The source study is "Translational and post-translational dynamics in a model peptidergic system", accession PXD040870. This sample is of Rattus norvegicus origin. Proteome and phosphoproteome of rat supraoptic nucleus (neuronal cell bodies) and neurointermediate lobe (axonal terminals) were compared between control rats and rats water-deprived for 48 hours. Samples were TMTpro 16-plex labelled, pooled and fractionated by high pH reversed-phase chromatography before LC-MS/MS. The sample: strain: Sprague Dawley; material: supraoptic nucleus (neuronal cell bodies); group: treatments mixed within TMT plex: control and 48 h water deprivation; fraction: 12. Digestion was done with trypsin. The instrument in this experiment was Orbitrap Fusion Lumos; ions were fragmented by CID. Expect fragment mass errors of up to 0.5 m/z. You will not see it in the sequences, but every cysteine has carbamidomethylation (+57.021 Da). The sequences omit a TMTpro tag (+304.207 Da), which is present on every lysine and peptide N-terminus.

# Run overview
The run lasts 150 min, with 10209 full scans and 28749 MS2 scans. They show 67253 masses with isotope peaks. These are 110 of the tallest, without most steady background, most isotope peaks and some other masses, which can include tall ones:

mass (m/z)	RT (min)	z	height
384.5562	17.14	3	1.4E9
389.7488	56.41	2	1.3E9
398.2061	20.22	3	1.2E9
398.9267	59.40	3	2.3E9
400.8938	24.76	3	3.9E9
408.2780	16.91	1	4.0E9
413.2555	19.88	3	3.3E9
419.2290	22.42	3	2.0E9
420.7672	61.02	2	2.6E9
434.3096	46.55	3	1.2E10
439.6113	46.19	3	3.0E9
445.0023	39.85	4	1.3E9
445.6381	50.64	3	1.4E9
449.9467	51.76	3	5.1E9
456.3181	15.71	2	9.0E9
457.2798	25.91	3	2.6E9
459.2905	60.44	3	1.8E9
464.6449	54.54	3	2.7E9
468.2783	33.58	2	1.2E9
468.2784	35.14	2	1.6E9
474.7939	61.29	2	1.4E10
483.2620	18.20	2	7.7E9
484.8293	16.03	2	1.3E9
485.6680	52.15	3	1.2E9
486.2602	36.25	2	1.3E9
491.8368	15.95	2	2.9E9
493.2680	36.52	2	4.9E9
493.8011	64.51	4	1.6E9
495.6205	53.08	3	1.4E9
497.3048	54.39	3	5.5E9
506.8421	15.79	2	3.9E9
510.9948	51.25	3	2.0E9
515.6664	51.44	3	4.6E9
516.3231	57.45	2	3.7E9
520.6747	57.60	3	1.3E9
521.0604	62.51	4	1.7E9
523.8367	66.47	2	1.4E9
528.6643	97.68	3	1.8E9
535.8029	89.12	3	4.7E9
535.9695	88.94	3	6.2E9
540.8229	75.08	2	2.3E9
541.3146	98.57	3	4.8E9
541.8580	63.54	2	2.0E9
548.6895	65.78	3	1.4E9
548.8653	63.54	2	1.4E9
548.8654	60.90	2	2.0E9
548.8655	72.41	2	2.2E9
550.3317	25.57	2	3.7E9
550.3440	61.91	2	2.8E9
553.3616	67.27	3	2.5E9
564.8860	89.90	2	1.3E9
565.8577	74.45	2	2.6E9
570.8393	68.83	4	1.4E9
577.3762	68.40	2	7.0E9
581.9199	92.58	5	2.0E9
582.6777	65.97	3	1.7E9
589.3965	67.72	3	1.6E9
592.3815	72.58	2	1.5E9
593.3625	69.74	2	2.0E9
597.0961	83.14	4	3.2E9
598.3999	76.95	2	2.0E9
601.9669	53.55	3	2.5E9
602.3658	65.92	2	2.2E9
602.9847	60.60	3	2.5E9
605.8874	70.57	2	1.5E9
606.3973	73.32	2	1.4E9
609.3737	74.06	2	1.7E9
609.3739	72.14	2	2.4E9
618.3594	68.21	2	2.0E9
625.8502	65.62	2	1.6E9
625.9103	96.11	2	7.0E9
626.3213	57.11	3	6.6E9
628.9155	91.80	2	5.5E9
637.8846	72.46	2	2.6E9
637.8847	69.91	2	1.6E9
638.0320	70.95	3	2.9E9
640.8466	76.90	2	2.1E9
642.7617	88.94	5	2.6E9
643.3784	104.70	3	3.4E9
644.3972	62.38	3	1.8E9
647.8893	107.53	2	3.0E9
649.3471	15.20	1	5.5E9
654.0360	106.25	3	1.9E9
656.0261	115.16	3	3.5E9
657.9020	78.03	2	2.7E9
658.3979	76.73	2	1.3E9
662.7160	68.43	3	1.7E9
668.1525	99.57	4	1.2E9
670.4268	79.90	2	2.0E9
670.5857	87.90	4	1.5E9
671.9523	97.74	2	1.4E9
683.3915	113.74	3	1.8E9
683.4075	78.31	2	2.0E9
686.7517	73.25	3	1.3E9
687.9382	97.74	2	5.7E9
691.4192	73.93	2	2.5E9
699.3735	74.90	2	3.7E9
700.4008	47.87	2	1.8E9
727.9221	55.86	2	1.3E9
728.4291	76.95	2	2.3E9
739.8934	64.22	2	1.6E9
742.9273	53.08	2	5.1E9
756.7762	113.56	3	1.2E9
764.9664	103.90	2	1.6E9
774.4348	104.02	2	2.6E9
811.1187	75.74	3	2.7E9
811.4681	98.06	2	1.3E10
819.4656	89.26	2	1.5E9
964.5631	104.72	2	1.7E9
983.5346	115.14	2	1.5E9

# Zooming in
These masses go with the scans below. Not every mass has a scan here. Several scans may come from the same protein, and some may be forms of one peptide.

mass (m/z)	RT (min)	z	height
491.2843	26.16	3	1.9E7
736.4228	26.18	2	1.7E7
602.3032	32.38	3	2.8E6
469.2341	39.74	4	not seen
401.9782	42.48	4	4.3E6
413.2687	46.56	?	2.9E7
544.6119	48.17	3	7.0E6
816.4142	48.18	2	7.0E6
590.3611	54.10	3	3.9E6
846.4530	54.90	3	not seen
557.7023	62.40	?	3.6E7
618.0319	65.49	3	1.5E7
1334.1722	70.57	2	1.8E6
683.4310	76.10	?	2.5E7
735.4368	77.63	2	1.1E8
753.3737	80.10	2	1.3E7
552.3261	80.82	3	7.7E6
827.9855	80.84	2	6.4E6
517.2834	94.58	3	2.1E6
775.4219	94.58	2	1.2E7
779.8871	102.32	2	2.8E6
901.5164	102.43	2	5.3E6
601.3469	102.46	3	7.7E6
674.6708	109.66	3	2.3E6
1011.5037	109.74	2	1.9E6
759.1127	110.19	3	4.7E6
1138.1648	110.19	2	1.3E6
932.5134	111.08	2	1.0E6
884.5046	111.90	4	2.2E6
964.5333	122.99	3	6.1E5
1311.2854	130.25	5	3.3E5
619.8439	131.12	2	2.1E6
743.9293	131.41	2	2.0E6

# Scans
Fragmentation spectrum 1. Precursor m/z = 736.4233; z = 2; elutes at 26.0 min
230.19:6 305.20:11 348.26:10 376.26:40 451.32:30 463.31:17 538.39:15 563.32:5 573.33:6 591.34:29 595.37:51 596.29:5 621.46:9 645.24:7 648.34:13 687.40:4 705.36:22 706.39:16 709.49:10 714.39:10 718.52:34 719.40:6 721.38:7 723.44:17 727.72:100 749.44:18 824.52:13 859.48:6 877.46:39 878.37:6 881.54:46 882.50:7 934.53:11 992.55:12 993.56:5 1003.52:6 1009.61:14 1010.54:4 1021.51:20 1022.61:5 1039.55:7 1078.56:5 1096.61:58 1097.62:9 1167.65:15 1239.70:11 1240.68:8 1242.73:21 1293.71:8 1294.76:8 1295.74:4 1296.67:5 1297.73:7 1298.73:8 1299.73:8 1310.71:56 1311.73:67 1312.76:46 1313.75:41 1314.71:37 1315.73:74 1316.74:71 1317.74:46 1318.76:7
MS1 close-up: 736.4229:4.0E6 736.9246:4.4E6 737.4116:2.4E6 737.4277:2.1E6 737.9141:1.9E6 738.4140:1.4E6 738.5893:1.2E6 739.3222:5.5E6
Leading candidate: ASQGTQGSK (confidence 99%)
Annotated peaks: 348.26: a1, 376.26: b1, 451.32: y1, 463.31: b2, 538.39: y2, 563.32: a3, 573.33: b3-H2O, 591.34: b3, 595.37: y3, 596.29: y3 M+1, 648.34: b4, 705.36: y4-H2O, 721.38: a5, 723.44: y4, 727.72: parent-H2O++, 749.44: b5, 824.52: y5, 859.48: b6-H2O, 877.46: b6, 878.37: b6 M+1, 881.54: y6, 882.50: y6 M+1, 934.53: b7, 992.55: y7-NH3, 1003.52: b8-H2O, 1009.61: y7, 1010.54: y7 M+1, 1021.51: b8, 1022.61: b8 M+1, 1078.56: y8-H2O, 1096.61: y8, 1097.62: y8 M+1

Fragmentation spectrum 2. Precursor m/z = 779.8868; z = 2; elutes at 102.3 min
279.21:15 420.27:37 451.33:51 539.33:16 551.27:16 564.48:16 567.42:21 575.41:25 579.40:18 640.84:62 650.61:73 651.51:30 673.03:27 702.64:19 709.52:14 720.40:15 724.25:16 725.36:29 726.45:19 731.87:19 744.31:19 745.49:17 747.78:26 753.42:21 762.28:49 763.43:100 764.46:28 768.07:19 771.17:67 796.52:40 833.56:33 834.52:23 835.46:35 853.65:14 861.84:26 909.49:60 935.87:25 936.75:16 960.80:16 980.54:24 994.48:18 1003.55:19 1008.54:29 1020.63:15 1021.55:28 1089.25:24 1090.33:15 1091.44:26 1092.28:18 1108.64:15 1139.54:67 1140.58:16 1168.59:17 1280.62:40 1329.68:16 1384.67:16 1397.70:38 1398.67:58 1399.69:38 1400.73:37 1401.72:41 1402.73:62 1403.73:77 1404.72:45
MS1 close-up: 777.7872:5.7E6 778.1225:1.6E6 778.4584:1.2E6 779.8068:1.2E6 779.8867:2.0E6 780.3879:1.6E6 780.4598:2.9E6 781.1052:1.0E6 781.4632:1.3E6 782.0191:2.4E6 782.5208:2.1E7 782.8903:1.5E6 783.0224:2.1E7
Leading candidate: DMVNAWFSER (confidence 99%)
Annotated peaks: 420.27: b1, 551.27: b2, 724.25: y5, 764.46: b4, 771.17: parent-H2O++, 835.46: b5, 909.49: y7, 1003.55: b6-H2O, 1008.54: y8, 1021.55: b6, 1139.54: y9, 1140.58: y9 M+1, 1168.59: b7, 1384.67: b9

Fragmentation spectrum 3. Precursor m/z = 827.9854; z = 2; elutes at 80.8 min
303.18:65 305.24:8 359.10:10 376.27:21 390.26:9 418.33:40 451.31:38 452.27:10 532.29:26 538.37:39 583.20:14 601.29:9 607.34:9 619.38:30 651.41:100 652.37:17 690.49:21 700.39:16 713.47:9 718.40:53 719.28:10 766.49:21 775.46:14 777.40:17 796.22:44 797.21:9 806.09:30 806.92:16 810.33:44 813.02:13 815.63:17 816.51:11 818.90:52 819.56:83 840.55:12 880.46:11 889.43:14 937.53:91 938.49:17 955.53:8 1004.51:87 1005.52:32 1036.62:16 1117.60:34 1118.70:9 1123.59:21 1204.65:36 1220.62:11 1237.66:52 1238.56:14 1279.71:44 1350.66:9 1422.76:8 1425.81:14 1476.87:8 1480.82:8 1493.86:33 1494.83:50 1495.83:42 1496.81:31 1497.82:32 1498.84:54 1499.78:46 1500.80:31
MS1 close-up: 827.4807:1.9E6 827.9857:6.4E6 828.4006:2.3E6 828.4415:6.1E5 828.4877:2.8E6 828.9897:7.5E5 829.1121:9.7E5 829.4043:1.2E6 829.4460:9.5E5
Leading candidate: LNSVGNDLSK (confidence 99%)
Annotated peaks: 390.26: a1, 418.33: b1, 451.31: y1, 452.27: y1 M+1, 532.29: b2, 538.37: y2, 601.29: b3-H2O, 619.38: b3, 651.41: y3, 652.37: y3 M+1, 690.49: a4, 700.39: b4-H2O, 718.40: b4, 719.28: b4 M+1, 766.49: y4, 775.46: b5, 818.90: parent-H2O++, 880.46: y5, 889.43: b6, 937.53: y6, 938.49: y6 M+1, 1004.51: b7, 1005.52: b7 M+1, 1036.62: y7, 1117.60: b8, 1118.70: b8 M+1, 1123.59: y8, 1204.65: b9, 1220.62: y9-NH3, 1237.66: y9, 1238.56: y9 M+1

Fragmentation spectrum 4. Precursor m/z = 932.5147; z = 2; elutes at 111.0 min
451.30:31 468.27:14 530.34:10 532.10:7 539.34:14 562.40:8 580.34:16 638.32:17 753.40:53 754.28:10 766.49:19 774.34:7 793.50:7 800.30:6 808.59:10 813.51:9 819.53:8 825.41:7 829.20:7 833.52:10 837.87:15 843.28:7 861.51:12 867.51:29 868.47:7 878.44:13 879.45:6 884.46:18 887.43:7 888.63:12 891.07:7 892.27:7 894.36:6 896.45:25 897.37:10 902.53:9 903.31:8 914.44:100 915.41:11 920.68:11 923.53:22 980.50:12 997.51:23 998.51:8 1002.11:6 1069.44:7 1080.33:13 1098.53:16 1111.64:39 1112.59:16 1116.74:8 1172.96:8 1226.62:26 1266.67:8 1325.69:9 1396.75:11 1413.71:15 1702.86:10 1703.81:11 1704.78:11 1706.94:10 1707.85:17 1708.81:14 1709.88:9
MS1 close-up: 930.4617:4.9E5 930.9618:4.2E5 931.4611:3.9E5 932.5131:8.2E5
Leading candidate: YAVDMLTWEK (confidence 99%)
Annotated peaks: 451.30: y1, 468.27: b1, 539.34: b2, 562.40: y2-H2O, 580.34: y2, 638.32: b3, 753.40: b4, 754.28: b4 M+1, 766.49: y3, 867.51: y4, 868.47: y4 M+1, 884.46: b5, 923.53: parent-H2O++, 980.50: y5, 997.51: b6, 998.51: b6 M+1, 1098.53: b7, 1111.64: y6, 1112.59: y6 M+1, 1226.62: y7, 1266.67: b8-H2O, 1325.69: y8, 1396.75: y9, 1413.71: b9

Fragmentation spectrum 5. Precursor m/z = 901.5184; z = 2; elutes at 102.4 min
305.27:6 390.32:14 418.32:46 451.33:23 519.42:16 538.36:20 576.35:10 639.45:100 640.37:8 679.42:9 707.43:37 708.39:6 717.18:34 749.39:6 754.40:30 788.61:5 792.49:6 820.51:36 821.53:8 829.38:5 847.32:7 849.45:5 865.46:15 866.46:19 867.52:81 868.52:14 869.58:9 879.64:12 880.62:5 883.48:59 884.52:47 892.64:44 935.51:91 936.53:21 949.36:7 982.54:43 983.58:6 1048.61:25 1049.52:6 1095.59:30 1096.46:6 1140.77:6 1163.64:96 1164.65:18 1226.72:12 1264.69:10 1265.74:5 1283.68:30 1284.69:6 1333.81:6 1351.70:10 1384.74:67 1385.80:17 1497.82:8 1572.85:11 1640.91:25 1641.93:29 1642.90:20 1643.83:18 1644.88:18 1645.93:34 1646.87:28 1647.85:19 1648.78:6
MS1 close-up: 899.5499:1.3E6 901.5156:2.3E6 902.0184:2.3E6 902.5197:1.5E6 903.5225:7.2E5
Leading candidate: ITGMIDLDTSK (confidence 99%)
Annotated peaks: 390.32: a1, 418.32: b1, 451.33: y1, 519.42: b2, 538.36: y2, 576.35: b3, 639.45: y3, 640.37: y3 M+1, 679.42: a4, 707.43: b4, 708.39: b4 M+1, 754.40: y4, 792.49: a5, 820.51: b5, 821.53: b5 M+1, 849.45: y5-H2O, 867.52: y5, 868.52: y5 M+1, 892.64: parent-H2O++, 935.51: b6, 936.53: b6 M+1, 982.54: y6, 983.58: y6 M+1, 1048.61: b7, 1049.52: b7 M+1, 1095.59: y7, 1096.46: y7 M+1, 1163.64: b8, 1164.65: b8 M+1, 1226.72: y8, 1264.69: b9, 1283.68: y9, 1284.69: y9 M+1, 1333.81: b10-H2O, 1351.70: b10, 1384.74: y10, 1385.80: y10 M+1

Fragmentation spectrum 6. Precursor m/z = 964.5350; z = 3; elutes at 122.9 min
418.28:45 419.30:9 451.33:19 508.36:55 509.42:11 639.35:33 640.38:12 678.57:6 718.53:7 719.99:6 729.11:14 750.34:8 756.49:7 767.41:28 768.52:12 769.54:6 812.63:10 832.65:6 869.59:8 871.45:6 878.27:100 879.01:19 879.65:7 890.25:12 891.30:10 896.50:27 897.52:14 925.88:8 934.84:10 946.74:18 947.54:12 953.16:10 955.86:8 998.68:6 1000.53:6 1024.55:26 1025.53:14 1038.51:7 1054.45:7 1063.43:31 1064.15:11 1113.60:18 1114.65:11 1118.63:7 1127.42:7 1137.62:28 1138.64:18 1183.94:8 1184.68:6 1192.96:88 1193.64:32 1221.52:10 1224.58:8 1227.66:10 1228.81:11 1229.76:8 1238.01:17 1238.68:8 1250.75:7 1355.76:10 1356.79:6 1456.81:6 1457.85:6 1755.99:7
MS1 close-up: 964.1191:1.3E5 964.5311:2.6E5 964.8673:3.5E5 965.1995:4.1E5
Leading candidate: IPQLDELNQTGQILQEQMGK (confidence 99%)
Annotated peaks: 418.28: b1, 419.30: b1 M+1, 451.33: y1, 508.36: y2, 509.42: y2 M+1, 639.35: y3, 640.38: y3 M+1, 718.53: y10++, 719.99: b10-H2O++, 729.11: b10++, 750.34: y4-NH3, 756.49: b4, 767.41: y4, 768.52: y4 M+1, 812.63: b12-H2O++, 871.45: b5, 878.27: b13++, 890.25: y13++, 896.50: y5, 897.52: y5 M+1, 934.84: b14++, 946.74: y14++, 998.68: b15++, 1000.53: b6, 1024.55: y6, 1025.53: y6 M+1, 1063.43: b16++, 1113.60: b7, 1114.65: b7 M+1, 1137.62: y7, 1138.64: y7 M+1, 1192.96: b18++, 1221.52: b19++, 1227.66: b8, 1228.81: y19-H2O++, 1238.01: y19++, 1250.75: y8, 1355.76: b9, 1356.79: b9 M+1, 1456.81: b10, 1457.85: b10 M+1

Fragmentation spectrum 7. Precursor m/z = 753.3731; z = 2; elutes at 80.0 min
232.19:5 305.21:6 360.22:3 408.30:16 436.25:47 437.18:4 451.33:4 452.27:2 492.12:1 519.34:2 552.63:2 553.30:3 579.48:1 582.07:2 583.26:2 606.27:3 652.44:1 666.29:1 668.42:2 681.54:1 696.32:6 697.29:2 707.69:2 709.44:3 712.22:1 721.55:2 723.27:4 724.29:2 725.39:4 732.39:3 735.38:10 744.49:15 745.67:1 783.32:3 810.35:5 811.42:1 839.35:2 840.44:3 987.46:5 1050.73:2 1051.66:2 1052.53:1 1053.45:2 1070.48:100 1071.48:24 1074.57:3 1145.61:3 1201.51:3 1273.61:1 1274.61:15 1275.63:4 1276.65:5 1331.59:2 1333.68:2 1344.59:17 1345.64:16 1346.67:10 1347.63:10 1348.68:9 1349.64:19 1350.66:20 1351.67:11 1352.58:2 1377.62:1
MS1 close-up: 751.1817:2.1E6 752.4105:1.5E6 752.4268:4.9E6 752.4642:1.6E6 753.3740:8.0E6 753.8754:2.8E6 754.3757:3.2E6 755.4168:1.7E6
Leading candidate: MPYSGFSAEGR (confidence 99%)
Annotated peaks: 232.19: y2, 408.30: a1, 436.25: b1, 437.18: b1 M+1, 519.34: y5, 668.42: a3, 696.32: b3, 697.29: b3 M+1, 723.27: y7, 724.29: y7 M+1, 744.49: parent-H2O++, 783.32: b4, 810.35: y8, 811.42: y8 M+1, 840.44: b5, 987.46: b6, 1053.45: y10-NH3, 1070.48: y10, 1071.48: y10 M+1, 1074.57: b7, 1145.61: b8, 1274.61: b9, 1275.63: b9 M+1, 1331.59: b10

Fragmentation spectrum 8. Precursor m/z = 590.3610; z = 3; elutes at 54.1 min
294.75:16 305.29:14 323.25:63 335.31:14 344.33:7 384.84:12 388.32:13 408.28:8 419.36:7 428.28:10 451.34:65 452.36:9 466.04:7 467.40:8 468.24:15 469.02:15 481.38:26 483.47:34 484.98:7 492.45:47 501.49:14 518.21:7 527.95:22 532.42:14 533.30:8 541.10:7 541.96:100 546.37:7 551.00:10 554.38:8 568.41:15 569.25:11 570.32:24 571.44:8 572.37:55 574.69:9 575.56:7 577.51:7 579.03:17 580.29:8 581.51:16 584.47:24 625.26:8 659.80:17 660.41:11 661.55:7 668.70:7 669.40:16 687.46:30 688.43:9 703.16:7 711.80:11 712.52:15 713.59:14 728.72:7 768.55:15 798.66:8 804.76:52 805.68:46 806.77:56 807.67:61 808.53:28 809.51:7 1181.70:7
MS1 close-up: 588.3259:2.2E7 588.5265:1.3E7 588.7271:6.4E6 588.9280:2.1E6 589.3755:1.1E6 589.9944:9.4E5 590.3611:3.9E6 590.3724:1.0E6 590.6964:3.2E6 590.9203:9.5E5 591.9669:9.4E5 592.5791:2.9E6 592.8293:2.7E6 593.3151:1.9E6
Leading candidate: NLHVSQVVHK (confidence 99%)
Annotated peaks: 294.75: y2++, 335.31: b3++, 344.33: y3++, 384.84: b4++, 419.36: b1, 428.28: b5++, 451.34: y1, 452.36: y1 M+1, 483.47: b6-H2O++, 492.45: b6++, 501.49: y6++, 532.42: b2, 541.96: b7++, 551.00: y7++, 570.32: y2-H2O, 571.44: y2-H2O M+1, 584.47: parent-H2O+++, 659.80: b9++, 669.40: b3, 687.46: y3, 688.43: y3 M+1, 768.55: b4 or y4-H2O, 1181.70: b8

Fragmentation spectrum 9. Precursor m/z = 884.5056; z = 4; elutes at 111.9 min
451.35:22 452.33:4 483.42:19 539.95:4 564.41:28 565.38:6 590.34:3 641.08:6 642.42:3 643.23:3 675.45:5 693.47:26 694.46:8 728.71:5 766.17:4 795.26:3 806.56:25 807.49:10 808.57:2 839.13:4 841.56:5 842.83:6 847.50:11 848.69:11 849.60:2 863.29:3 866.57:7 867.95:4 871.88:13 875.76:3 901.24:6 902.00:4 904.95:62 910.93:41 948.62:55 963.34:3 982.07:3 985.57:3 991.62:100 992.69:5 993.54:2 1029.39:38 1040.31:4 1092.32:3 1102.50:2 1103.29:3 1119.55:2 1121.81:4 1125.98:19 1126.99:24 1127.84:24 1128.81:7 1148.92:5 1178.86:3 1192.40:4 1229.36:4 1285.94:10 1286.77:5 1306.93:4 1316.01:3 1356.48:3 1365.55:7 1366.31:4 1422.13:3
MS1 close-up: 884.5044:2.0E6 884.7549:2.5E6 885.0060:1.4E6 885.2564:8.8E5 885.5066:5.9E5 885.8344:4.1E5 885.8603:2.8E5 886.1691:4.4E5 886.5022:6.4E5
Leading candidate: IKDLTTPYIRDEELSCSVLELK (confidence 99%)
Annotated peaks: 451.35: y1, 452.33: y1 M+1, 483.42: b3++, 564.41: y2, 565.38: y2 M+1, 675.45: y3-H2O, 693.47: y3, 694.46: y3 M+1, 806.56: y4, 807.49: y4 M+1, 910.93: b18+++, 948.62: b19+++ or b3-NH3, 963.34: b11++, 991.62: b20+++, 1029.39: b21+++, 1092.32: b13++, 1148.92: b14++, 1178.86: y17++, 1192.40: b15++, 1229.36: y18++, 1285.94: y19++

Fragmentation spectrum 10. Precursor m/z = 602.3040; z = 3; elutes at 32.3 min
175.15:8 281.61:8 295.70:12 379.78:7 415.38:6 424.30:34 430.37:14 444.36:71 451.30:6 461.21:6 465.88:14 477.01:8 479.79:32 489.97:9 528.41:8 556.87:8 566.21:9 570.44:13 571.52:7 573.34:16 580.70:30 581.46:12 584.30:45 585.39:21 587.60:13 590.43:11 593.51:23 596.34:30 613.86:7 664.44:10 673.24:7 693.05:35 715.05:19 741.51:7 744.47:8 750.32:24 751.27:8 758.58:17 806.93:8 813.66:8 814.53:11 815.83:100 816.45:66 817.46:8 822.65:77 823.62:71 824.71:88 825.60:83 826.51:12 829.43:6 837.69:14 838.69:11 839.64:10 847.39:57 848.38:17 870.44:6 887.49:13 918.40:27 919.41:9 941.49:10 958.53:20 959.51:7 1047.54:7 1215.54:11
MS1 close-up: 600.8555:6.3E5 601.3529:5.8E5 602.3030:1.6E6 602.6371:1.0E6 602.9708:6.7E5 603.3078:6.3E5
Leading candidate: REPAEAPGGGTGMDR (confidence 99%)
Annotated peaks: 175.15: y1, 295.70: b2++, 379.78: b4++, 415.38: y9-H2O++, 424.30: y9++, 444.36: b5++, 479.79: b6++, 528.41: b7++, 556.87: b8++, 573.34: b2-NH3, 590.43: b2, 596.34: parent-H2O+++, 613.86: b10++, 693.05: b12++, 741.51: b4-NH3, 750.32: y8, 751.27: y8 M+1, 758.58: b13++ or b4, 806.93: b14-H2O++, 815.83: b14++, 829.43: y9-H2O, 847.39: y9, 848.38: y9 M+1, 870.44: b5-NH3, 887.49: b5, 918.40: y10, 919.41: y10 M+1, 941.49: b6-NH3, 958.53: b6, 959.51: b6 M+1, 1047.54: y11, 1215.54: y13

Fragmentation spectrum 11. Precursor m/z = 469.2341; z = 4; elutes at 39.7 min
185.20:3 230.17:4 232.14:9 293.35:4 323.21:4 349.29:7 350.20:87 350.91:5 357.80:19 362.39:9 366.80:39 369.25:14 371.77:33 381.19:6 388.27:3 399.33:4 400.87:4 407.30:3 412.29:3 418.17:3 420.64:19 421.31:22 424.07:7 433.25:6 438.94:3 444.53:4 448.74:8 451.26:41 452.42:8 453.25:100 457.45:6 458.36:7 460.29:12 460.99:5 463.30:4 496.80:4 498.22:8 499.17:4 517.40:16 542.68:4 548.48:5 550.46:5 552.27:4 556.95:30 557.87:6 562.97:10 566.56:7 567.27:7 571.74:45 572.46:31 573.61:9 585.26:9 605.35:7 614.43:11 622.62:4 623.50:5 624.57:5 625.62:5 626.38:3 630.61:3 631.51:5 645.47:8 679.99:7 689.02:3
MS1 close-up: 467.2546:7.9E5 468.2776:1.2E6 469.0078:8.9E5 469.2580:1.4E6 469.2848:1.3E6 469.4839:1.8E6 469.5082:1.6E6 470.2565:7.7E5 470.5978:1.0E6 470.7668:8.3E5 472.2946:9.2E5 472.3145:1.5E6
Leading candidate: GQDHVVSDFSEHGR (confidence 99%)
Annotated peaks: 232.14: y2, 362.39: b1, 366.80: y6++, 369.25: y3, 371.77: b4++, 421.31: b5++, 498.22: y4, 517.40: y9++, 562.97: b8-H2O++, 571.74: b8++, 585.26: y5, 605.35: b3, 645.47: b9++

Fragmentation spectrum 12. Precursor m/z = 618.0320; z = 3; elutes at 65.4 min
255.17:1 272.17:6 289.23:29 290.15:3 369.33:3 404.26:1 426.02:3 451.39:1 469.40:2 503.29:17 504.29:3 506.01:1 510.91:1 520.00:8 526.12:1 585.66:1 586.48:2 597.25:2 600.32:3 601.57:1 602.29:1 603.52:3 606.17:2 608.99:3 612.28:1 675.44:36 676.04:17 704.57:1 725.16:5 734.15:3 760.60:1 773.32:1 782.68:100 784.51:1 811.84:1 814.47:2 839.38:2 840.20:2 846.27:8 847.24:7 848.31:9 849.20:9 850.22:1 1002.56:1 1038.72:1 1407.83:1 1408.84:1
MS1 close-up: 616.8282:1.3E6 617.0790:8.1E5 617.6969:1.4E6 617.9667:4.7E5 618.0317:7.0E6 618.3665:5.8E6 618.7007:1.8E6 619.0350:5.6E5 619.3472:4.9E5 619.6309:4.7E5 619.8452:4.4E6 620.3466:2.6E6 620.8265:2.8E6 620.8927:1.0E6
Leading candidate: KISTPVDVN[Deamidated]NR (confidence 98%)
Annotated peaks: 272.17: y2-NH3, 289.23: y2, 369.33: b1++, 426.02: b2++, 469.40: b3++, 503.29: y4, 504.29: y4 M+1, 520.00: b4++, 600.32: y5-H2O, 608.99: b6-H2O++, 675.44: b7++, 725.16: b8++, 782.68: b9++, 814.47: y7, 839.38: b10++, 1002.56: y9

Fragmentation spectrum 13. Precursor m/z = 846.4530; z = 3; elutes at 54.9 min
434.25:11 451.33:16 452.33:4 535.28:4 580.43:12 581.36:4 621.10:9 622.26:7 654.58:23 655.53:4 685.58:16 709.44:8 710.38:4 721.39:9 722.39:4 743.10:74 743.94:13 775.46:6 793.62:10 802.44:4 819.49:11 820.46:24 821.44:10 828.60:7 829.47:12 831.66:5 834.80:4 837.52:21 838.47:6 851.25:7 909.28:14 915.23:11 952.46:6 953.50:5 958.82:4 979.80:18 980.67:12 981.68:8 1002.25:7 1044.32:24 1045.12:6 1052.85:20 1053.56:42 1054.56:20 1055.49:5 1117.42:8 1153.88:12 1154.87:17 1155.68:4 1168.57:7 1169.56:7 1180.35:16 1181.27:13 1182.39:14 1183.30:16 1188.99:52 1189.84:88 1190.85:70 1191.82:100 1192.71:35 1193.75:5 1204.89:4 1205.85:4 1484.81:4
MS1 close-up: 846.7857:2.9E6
Leading candidate: ETSVSKEDTDQEEK (confidence 99%)
Annotated peaks: 434.25: b1, 451.33: y1, 452.33: y1 M+1, 535.28: b2, 580.43: y2, 581.36: y2 M+1, 621.10: b6++, 685.58: b7++, 709.44: y3, 710.38: y3 M+1, 721.39: b4, 722.39: b4 M+1, 743.10: b8++, 793.62: b9++, 819.49: y4-H2O, 820.46: y4-NH3, 821.44: y4-NH3 M+1, 837.52: y4, 838.47: y4 M+1, 851.25: b10++, 909.28: y10++, 915.23: b11++, 952.46: y5, 953.50: y5 M+1, 958.82: y11++, 979.80: b12++, 1002.25: y12++, 1052.85: y13++, 1053.56: y6, 1054.56: y6 M+1, 1168.57: y7, 1484.81: b8

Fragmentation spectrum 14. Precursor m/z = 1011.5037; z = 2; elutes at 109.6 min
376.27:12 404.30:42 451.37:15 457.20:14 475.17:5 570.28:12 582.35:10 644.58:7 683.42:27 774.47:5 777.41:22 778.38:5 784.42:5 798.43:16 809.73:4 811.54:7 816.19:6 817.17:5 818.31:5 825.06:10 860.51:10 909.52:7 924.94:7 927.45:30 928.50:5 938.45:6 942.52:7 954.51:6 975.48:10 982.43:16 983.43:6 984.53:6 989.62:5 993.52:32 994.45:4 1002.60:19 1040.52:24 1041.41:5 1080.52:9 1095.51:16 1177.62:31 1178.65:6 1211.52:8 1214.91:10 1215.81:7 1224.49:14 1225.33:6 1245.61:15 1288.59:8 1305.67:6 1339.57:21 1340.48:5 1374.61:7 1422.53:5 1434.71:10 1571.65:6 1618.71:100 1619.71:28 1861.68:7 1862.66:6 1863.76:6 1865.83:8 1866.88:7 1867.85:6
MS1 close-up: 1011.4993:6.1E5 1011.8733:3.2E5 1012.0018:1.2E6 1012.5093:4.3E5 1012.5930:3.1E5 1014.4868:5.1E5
Leading candidate: VPFYMSTDCESILR (confidence 90%)
Annotated peaks: 376.27: a1, 404.30: b1, 777.41: y6, 778.38: y6 M+1, 811.54: b4, 942.52: b5, 975.48: y8-H2O, 993.52: y8, 994.45: y8 M+1, 1002.60: parent-H2O++, 1080.52: y9, 1211.52: y10, 1245.61: b8, 1374.61: y11, 1618.71: y13, 1619.71: y13 M+1

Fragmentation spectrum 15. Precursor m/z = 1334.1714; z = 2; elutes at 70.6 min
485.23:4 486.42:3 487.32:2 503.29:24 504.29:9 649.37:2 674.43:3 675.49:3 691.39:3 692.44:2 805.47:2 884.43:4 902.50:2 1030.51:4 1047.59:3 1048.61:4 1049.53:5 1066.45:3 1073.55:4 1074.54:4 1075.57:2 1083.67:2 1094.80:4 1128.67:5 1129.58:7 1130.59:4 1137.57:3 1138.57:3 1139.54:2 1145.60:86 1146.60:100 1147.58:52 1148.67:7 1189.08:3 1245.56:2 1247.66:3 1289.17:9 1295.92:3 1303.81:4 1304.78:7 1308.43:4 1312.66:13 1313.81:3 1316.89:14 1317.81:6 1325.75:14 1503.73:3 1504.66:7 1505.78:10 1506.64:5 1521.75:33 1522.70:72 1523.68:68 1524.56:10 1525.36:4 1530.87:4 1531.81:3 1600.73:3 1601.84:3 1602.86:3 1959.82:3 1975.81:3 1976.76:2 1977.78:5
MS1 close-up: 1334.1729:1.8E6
Leading candidate: MVRPNQDGTLIASCSNDQTVR via the M+1 peak (confidence 90%)
Annotated peaks: 485.23: y4-H2O, 503.29: y4, 504.29: y4 M+1, 674.43: b3-NH3, 691.39: b3, 884.43: b5-H2O, 902.50: b5, 1030.51: b6, 1049.53: y9-NH3, 1066.45: y9, 1128.67: b7-NH3, 1137.57: y10, 1145.60: b7, 1146.60: b18++, 1303.81: b9, 1503.73: y14-H2O, 1504.66: y14-NH3, 1521.75: y14, 1600.73: b12, 1601.84: b12 M+1, 1975.81: y18, 1976.76: y18 M+1

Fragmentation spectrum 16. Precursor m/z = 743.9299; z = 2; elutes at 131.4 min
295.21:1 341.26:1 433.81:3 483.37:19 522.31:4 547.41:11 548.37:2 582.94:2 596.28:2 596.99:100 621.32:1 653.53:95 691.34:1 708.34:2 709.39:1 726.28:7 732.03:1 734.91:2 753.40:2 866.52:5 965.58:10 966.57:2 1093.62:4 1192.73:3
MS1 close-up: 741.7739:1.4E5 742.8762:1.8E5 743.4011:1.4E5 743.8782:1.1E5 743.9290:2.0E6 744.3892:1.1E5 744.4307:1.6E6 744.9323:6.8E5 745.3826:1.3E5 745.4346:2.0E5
Leading candidate: ADVYLVQVLY (confidence 90%)
Annotated peaks: 295.21: y2, 522.31: y4, 547.41: y9-H2O++ or b7++, 734.91: parent-H2O++, 753.40: b4, 866.52: b5, 965.58: b6, 966.57: b6 M+1, 1192.73: b8

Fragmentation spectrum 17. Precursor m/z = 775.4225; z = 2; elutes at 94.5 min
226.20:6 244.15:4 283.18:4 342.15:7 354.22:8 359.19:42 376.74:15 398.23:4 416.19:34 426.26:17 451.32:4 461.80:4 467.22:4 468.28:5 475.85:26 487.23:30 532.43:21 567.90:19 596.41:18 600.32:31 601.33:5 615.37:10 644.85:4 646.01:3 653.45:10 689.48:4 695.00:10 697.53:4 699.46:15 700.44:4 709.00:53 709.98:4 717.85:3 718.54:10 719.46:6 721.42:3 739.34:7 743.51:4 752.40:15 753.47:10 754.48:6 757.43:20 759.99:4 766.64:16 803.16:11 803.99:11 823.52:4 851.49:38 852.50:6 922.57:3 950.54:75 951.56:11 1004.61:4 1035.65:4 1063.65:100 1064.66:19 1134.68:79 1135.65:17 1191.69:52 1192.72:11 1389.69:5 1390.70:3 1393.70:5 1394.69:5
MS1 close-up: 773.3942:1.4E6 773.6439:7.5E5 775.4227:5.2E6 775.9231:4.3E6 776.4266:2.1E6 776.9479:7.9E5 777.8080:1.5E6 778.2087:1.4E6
Leading candidate: YFHVVIAGPQD (confidence 99%)
Annotated peaks: 244.15: y2-H2O, 342.15: y3-NH3, 359.19: y3, 398.23: y4-H2O, 416.19: y4, 468.28: b1, 475.85: b5++, 487.23: y5, 532.43: b6++, 567.90: b7++, 596.41: b8++, 600.32: y6, 601.33: y6 M+1, 615.37: b2, 644.85: b9++, 699.46: y7, 700.44: y7 M+1, 709.00: b10++, 752.40: b3, 766.64: parent-H2O++, 823.52: a4, 851.49: b4, 852.50: b4 M+1, 922.57: a5, 950.54: b5, 951.56: b5 M+1, 1035.65: a6, 1063.65: b6, 1064.66: b6 M+1, 1134.68: b7, 1135.65: b7 M+1, 1191.69: b8, 1192.72: b8 M+1

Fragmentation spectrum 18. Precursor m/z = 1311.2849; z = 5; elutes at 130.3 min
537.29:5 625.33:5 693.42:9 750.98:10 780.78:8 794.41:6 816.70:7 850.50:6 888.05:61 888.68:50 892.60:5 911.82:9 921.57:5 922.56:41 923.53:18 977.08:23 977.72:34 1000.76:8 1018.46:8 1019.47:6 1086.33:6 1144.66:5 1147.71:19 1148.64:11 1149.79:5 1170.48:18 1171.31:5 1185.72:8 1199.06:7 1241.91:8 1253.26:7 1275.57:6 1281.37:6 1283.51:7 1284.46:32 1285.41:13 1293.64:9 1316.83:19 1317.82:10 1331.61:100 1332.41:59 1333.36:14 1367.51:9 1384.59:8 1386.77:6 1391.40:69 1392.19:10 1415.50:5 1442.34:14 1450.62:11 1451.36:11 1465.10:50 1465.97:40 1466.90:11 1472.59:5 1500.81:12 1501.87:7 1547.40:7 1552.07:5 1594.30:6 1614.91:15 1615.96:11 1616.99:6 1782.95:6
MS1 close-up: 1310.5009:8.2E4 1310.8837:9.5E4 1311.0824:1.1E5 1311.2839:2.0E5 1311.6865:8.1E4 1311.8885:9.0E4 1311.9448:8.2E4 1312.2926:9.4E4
Leading candidate: none found

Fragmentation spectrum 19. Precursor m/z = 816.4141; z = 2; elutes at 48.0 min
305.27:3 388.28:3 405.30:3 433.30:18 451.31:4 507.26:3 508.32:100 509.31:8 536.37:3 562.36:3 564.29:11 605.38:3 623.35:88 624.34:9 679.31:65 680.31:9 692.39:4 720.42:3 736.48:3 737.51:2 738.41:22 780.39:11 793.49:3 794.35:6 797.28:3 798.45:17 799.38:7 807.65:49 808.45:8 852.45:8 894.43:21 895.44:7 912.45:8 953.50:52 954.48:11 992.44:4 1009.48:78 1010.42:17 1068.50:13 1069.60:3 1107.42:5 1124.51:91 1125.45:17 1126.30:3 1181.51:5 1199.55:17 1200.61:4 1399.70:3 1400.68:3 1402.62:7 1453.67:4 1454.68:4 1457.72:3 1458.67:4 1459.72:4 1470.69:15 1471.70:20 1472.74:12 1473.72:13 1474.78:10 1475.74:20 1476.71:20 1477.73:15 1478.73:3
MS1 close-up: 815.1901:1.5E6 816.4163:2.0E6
Leading candidate: QMDTNN[Deamidated]DGK (confidence 98%)
Annotated peaks: 405.30: a1, 433.30: b1, 451.31: y1, 508.32: y2, 509.31: y2 M+1, 536.37: a2, 564.29: b2, 605.38: y3-H2O, 623.35: y3, 624.34: y3 M+1, 679.31: b3, 680.31: b3 M+1, 720.42: y4-H2O, 738.41: y4, 780.39: b4, 807.65: parent-H2O++, 852.45: y5, 894.43: b5, 895.44: b5 M+1, 953.50: y6, 954.48: y6 M+1, 992.44: b6-NH3, 1009.48: b6, 1010.42: b6 M+1, 1068.50: y7, 1069.60: y7 M+1, 1107.42: b7-NH3, 1124.51: b7, 1125.45: b7 M+1, 1199.55: y8, 1200.61: y8 M+1

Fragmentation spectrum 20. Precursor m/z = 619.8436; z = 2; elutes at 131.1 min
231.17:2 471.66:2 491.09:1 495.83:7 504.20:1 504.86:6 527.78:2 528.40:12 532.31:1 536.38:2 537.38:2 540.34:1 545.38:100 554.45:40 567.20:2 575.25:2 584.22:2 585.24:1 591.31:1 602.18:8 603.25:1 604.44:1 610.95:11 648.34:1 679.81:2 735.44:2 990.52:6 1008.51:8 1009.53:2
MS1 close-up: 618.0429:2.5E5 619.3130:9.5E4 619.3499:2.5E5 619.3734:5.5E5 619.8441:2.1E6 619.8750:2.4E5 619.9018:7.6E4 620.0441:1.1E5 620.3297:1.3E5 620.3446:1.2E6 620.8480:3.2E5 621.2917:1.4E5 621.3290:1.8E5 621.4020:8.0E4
Leading candidate: WLMDGTVL (confidence 70%)
Annotated peaks: 610.95: parent-H2O++, 735.44: b3, 990.52: b6-H2O, 1008.51: b6, 1009.53: b6 M+1

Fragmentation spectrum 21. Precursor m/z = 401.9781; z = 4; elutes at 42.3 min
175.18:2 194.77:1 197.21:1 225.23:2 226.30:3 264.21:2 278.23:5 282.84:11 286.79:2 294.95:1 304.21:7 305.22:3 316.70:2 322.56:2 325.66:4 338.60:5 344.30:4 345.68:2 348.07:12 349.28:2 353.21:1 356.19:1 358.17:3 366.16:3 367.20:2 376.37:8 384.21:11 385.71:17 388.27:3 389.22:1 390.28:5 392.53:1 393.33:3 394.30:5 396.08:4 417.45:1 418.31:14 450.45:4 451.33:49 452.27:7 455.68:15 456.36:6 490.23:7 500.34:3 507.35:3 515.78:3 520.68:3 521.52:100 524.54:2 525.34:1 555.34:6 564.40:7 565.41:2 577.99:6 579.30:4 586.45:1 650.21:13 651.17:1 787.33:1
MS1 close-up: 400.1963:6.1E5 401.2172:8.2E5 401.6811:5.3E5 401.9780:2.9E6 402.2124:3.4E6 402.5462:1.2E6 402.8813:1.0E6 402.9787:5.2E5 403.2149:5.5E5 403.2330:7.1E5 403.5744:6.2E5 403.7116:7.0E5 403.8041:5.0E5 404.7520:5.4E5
Leading candidate: HAHEMMLK (confidence 95%)
Annotated peaks: 282.84: y2++, 348.07: b6+++ or y3++, 385.71: b7+++, 390.28: b4++, 451.33: y1, 452.27: y1 M+1, 455.68: b5++, 521.52: b6++, 564.40: y2, 565.41: y2 M+1, 577.99: b7++, 650.21: b3, 651.17: b3 M+1

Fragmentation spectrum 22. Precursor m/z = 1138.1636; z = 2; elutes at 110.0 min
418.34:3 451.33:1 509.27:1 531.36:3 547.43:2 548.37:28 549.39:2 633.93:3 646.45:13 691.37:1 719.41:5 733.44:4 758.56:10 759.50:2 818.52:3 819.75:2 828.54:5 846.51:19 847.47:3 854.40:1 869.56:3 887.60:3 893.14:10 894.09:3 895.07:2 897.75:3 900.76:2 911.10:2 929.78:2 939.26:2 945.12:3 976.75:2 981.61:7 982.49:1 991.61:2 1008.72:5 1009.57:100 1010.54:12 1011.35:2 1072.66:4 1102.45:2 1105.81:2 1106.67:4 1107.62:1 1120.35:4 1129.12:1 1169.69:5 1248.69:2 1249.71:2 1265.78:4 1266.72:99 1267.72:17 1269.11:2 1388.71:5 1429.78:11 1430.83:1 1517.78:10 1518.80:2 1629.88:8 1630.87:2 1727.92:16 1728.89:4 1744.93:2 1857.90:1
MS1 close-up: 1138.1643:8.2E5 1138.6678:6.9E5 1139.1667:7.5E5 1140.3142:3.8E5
Leading candidate: LIN[Deamidated]SLYPPGQEPIPK (confidence 99%)
Annotated peaks: 418.34: b1, 451.33: y1, 548.37: y2, 549.39: y2 M+1, 633.93: y9++, 646.45: b3, 733.44: b4, 758.56: y4, 759.50: y4 M+1, 818.52: a5, 828.54: b5-H2O, 846.51: b5, 847.47: b5 M+1, 869.56: y5-H2O, 887.60: y5, 981.61: a6, 991.61: b6-H2O, 1009.57: b6, 1010.54: b6 M+1, 1072.66: y7, 1106.67: b7, 1107.62: b7 M+1, 1169.69: y8, 1248.69: y9-H2O, 1266.72: y9, 1267.72: y9 M+1, 1388.71: b10, 1429.78: y10, 1430.83: y10 M+1, 1517.78: b11, 1518.80: b11 M+1, 1629.88: y12, 1630.87: y12 M+1, 1727.92: b13, 1728.89: b13 M+1

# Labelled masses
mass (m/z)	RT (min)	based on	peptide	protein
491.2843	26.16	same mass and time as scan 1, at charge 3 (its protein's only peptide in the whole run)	ASQGTQGSK	C19h1orf198 (rests on one peptide)
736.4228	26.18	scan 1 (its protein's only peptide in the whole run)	ASQGTQGSK	C19h1orf198 (rests on one peptide)
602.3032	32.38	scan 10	REPAEAPGGGTGMDR	Safb
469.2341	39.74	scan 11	GQDHVVSDFSEHGR	Aldh18a1
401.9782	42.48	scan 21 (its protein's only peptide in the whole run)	HAHEMMLK	Stxbp5 (rests on one peptide)
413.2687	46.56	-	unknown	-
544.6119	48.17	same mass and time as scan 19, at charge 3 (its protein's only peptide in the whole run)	QMDTNN[Deamidated]DGK	Hpca (or a close relative) (rests on one peptide)
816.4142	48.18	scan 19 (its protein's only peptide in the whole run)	QMDTNN[Deamidated]DGK	Hpca (or a close relative) (rests on one peptide)
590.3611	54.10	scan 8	NLHVSQVVHK	Serpina3k
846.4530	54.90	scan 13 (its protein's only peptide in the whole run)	ETSVSKEDTDQEEK	Psip1 (rests on one peptide)
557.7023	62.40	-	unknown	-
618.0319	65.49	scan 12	KISTPVDVN[Deamidated]NR	Cct3
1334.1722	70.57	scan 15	MVRPNQDGTLIASCSNDQTVR via the M+1 peak	Pafah1b1
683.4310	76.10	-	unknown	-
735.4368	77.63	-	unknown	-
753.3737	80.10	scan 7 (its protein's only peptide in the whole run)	MPYSGFSAEGR	Abraxas2 (rests on one peptide)
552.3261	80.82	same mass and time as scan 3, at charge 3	LNSVGNDLSK	Itgb8
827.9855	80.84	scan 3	LNSVGNDLSK	Itgb8
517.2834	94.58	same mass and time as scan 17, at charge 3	YFHVVIAGPQD	Ube2n
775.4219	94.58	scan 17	YFHVVIAGPQD	Ube2n
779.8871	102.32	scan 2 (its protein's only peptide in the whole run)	DMVNAWFSER	Pde5a (rests on one peptide)
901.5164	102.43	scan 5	ITGMIDLDTSK	Osbpl2
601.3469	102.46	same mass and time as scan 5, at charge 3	ITGMIDLDTSK	Osbpl2
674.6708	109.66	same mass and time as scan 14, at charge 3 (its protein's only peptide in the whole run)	VPFYMSTDCESILR	Mark4 (rests on one peptide)
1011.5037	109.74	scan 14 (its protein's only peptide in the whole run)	VPFYMSTDCESILR	Mark4 (rests on one peptide)
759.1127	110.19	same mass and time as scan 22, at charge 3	LIN[Deamidated]SLYPPGQEPIPK	Tagln3
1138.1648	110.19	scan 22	LIN[Deamidated]SLYPPGQEPIPK	Tagln3
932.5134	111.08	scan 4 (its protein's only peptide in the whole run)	YAVDMLTWEK	Ubr2 (rests on one peptide)
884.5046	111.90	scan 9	IKDLTTPYIRDEELSCSVLELK	Serpina3k
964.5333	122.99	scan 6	IPQLDELNQTGQILQEQMGK	Utrn
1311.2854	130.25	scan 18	unknown	-
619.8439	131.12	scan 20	WLMDGTVL (uncertain)	Tagln3, if the peptide is right
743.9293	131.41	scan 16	ADVYLVQVLY	Gsta3

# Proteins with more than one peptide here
- Scans 8 and 9: 2 peptides of Serine protease inhibitor A3K (Serpina3k, P05545). These scans cover residues 242-263 and 347-356 of its 416 residues.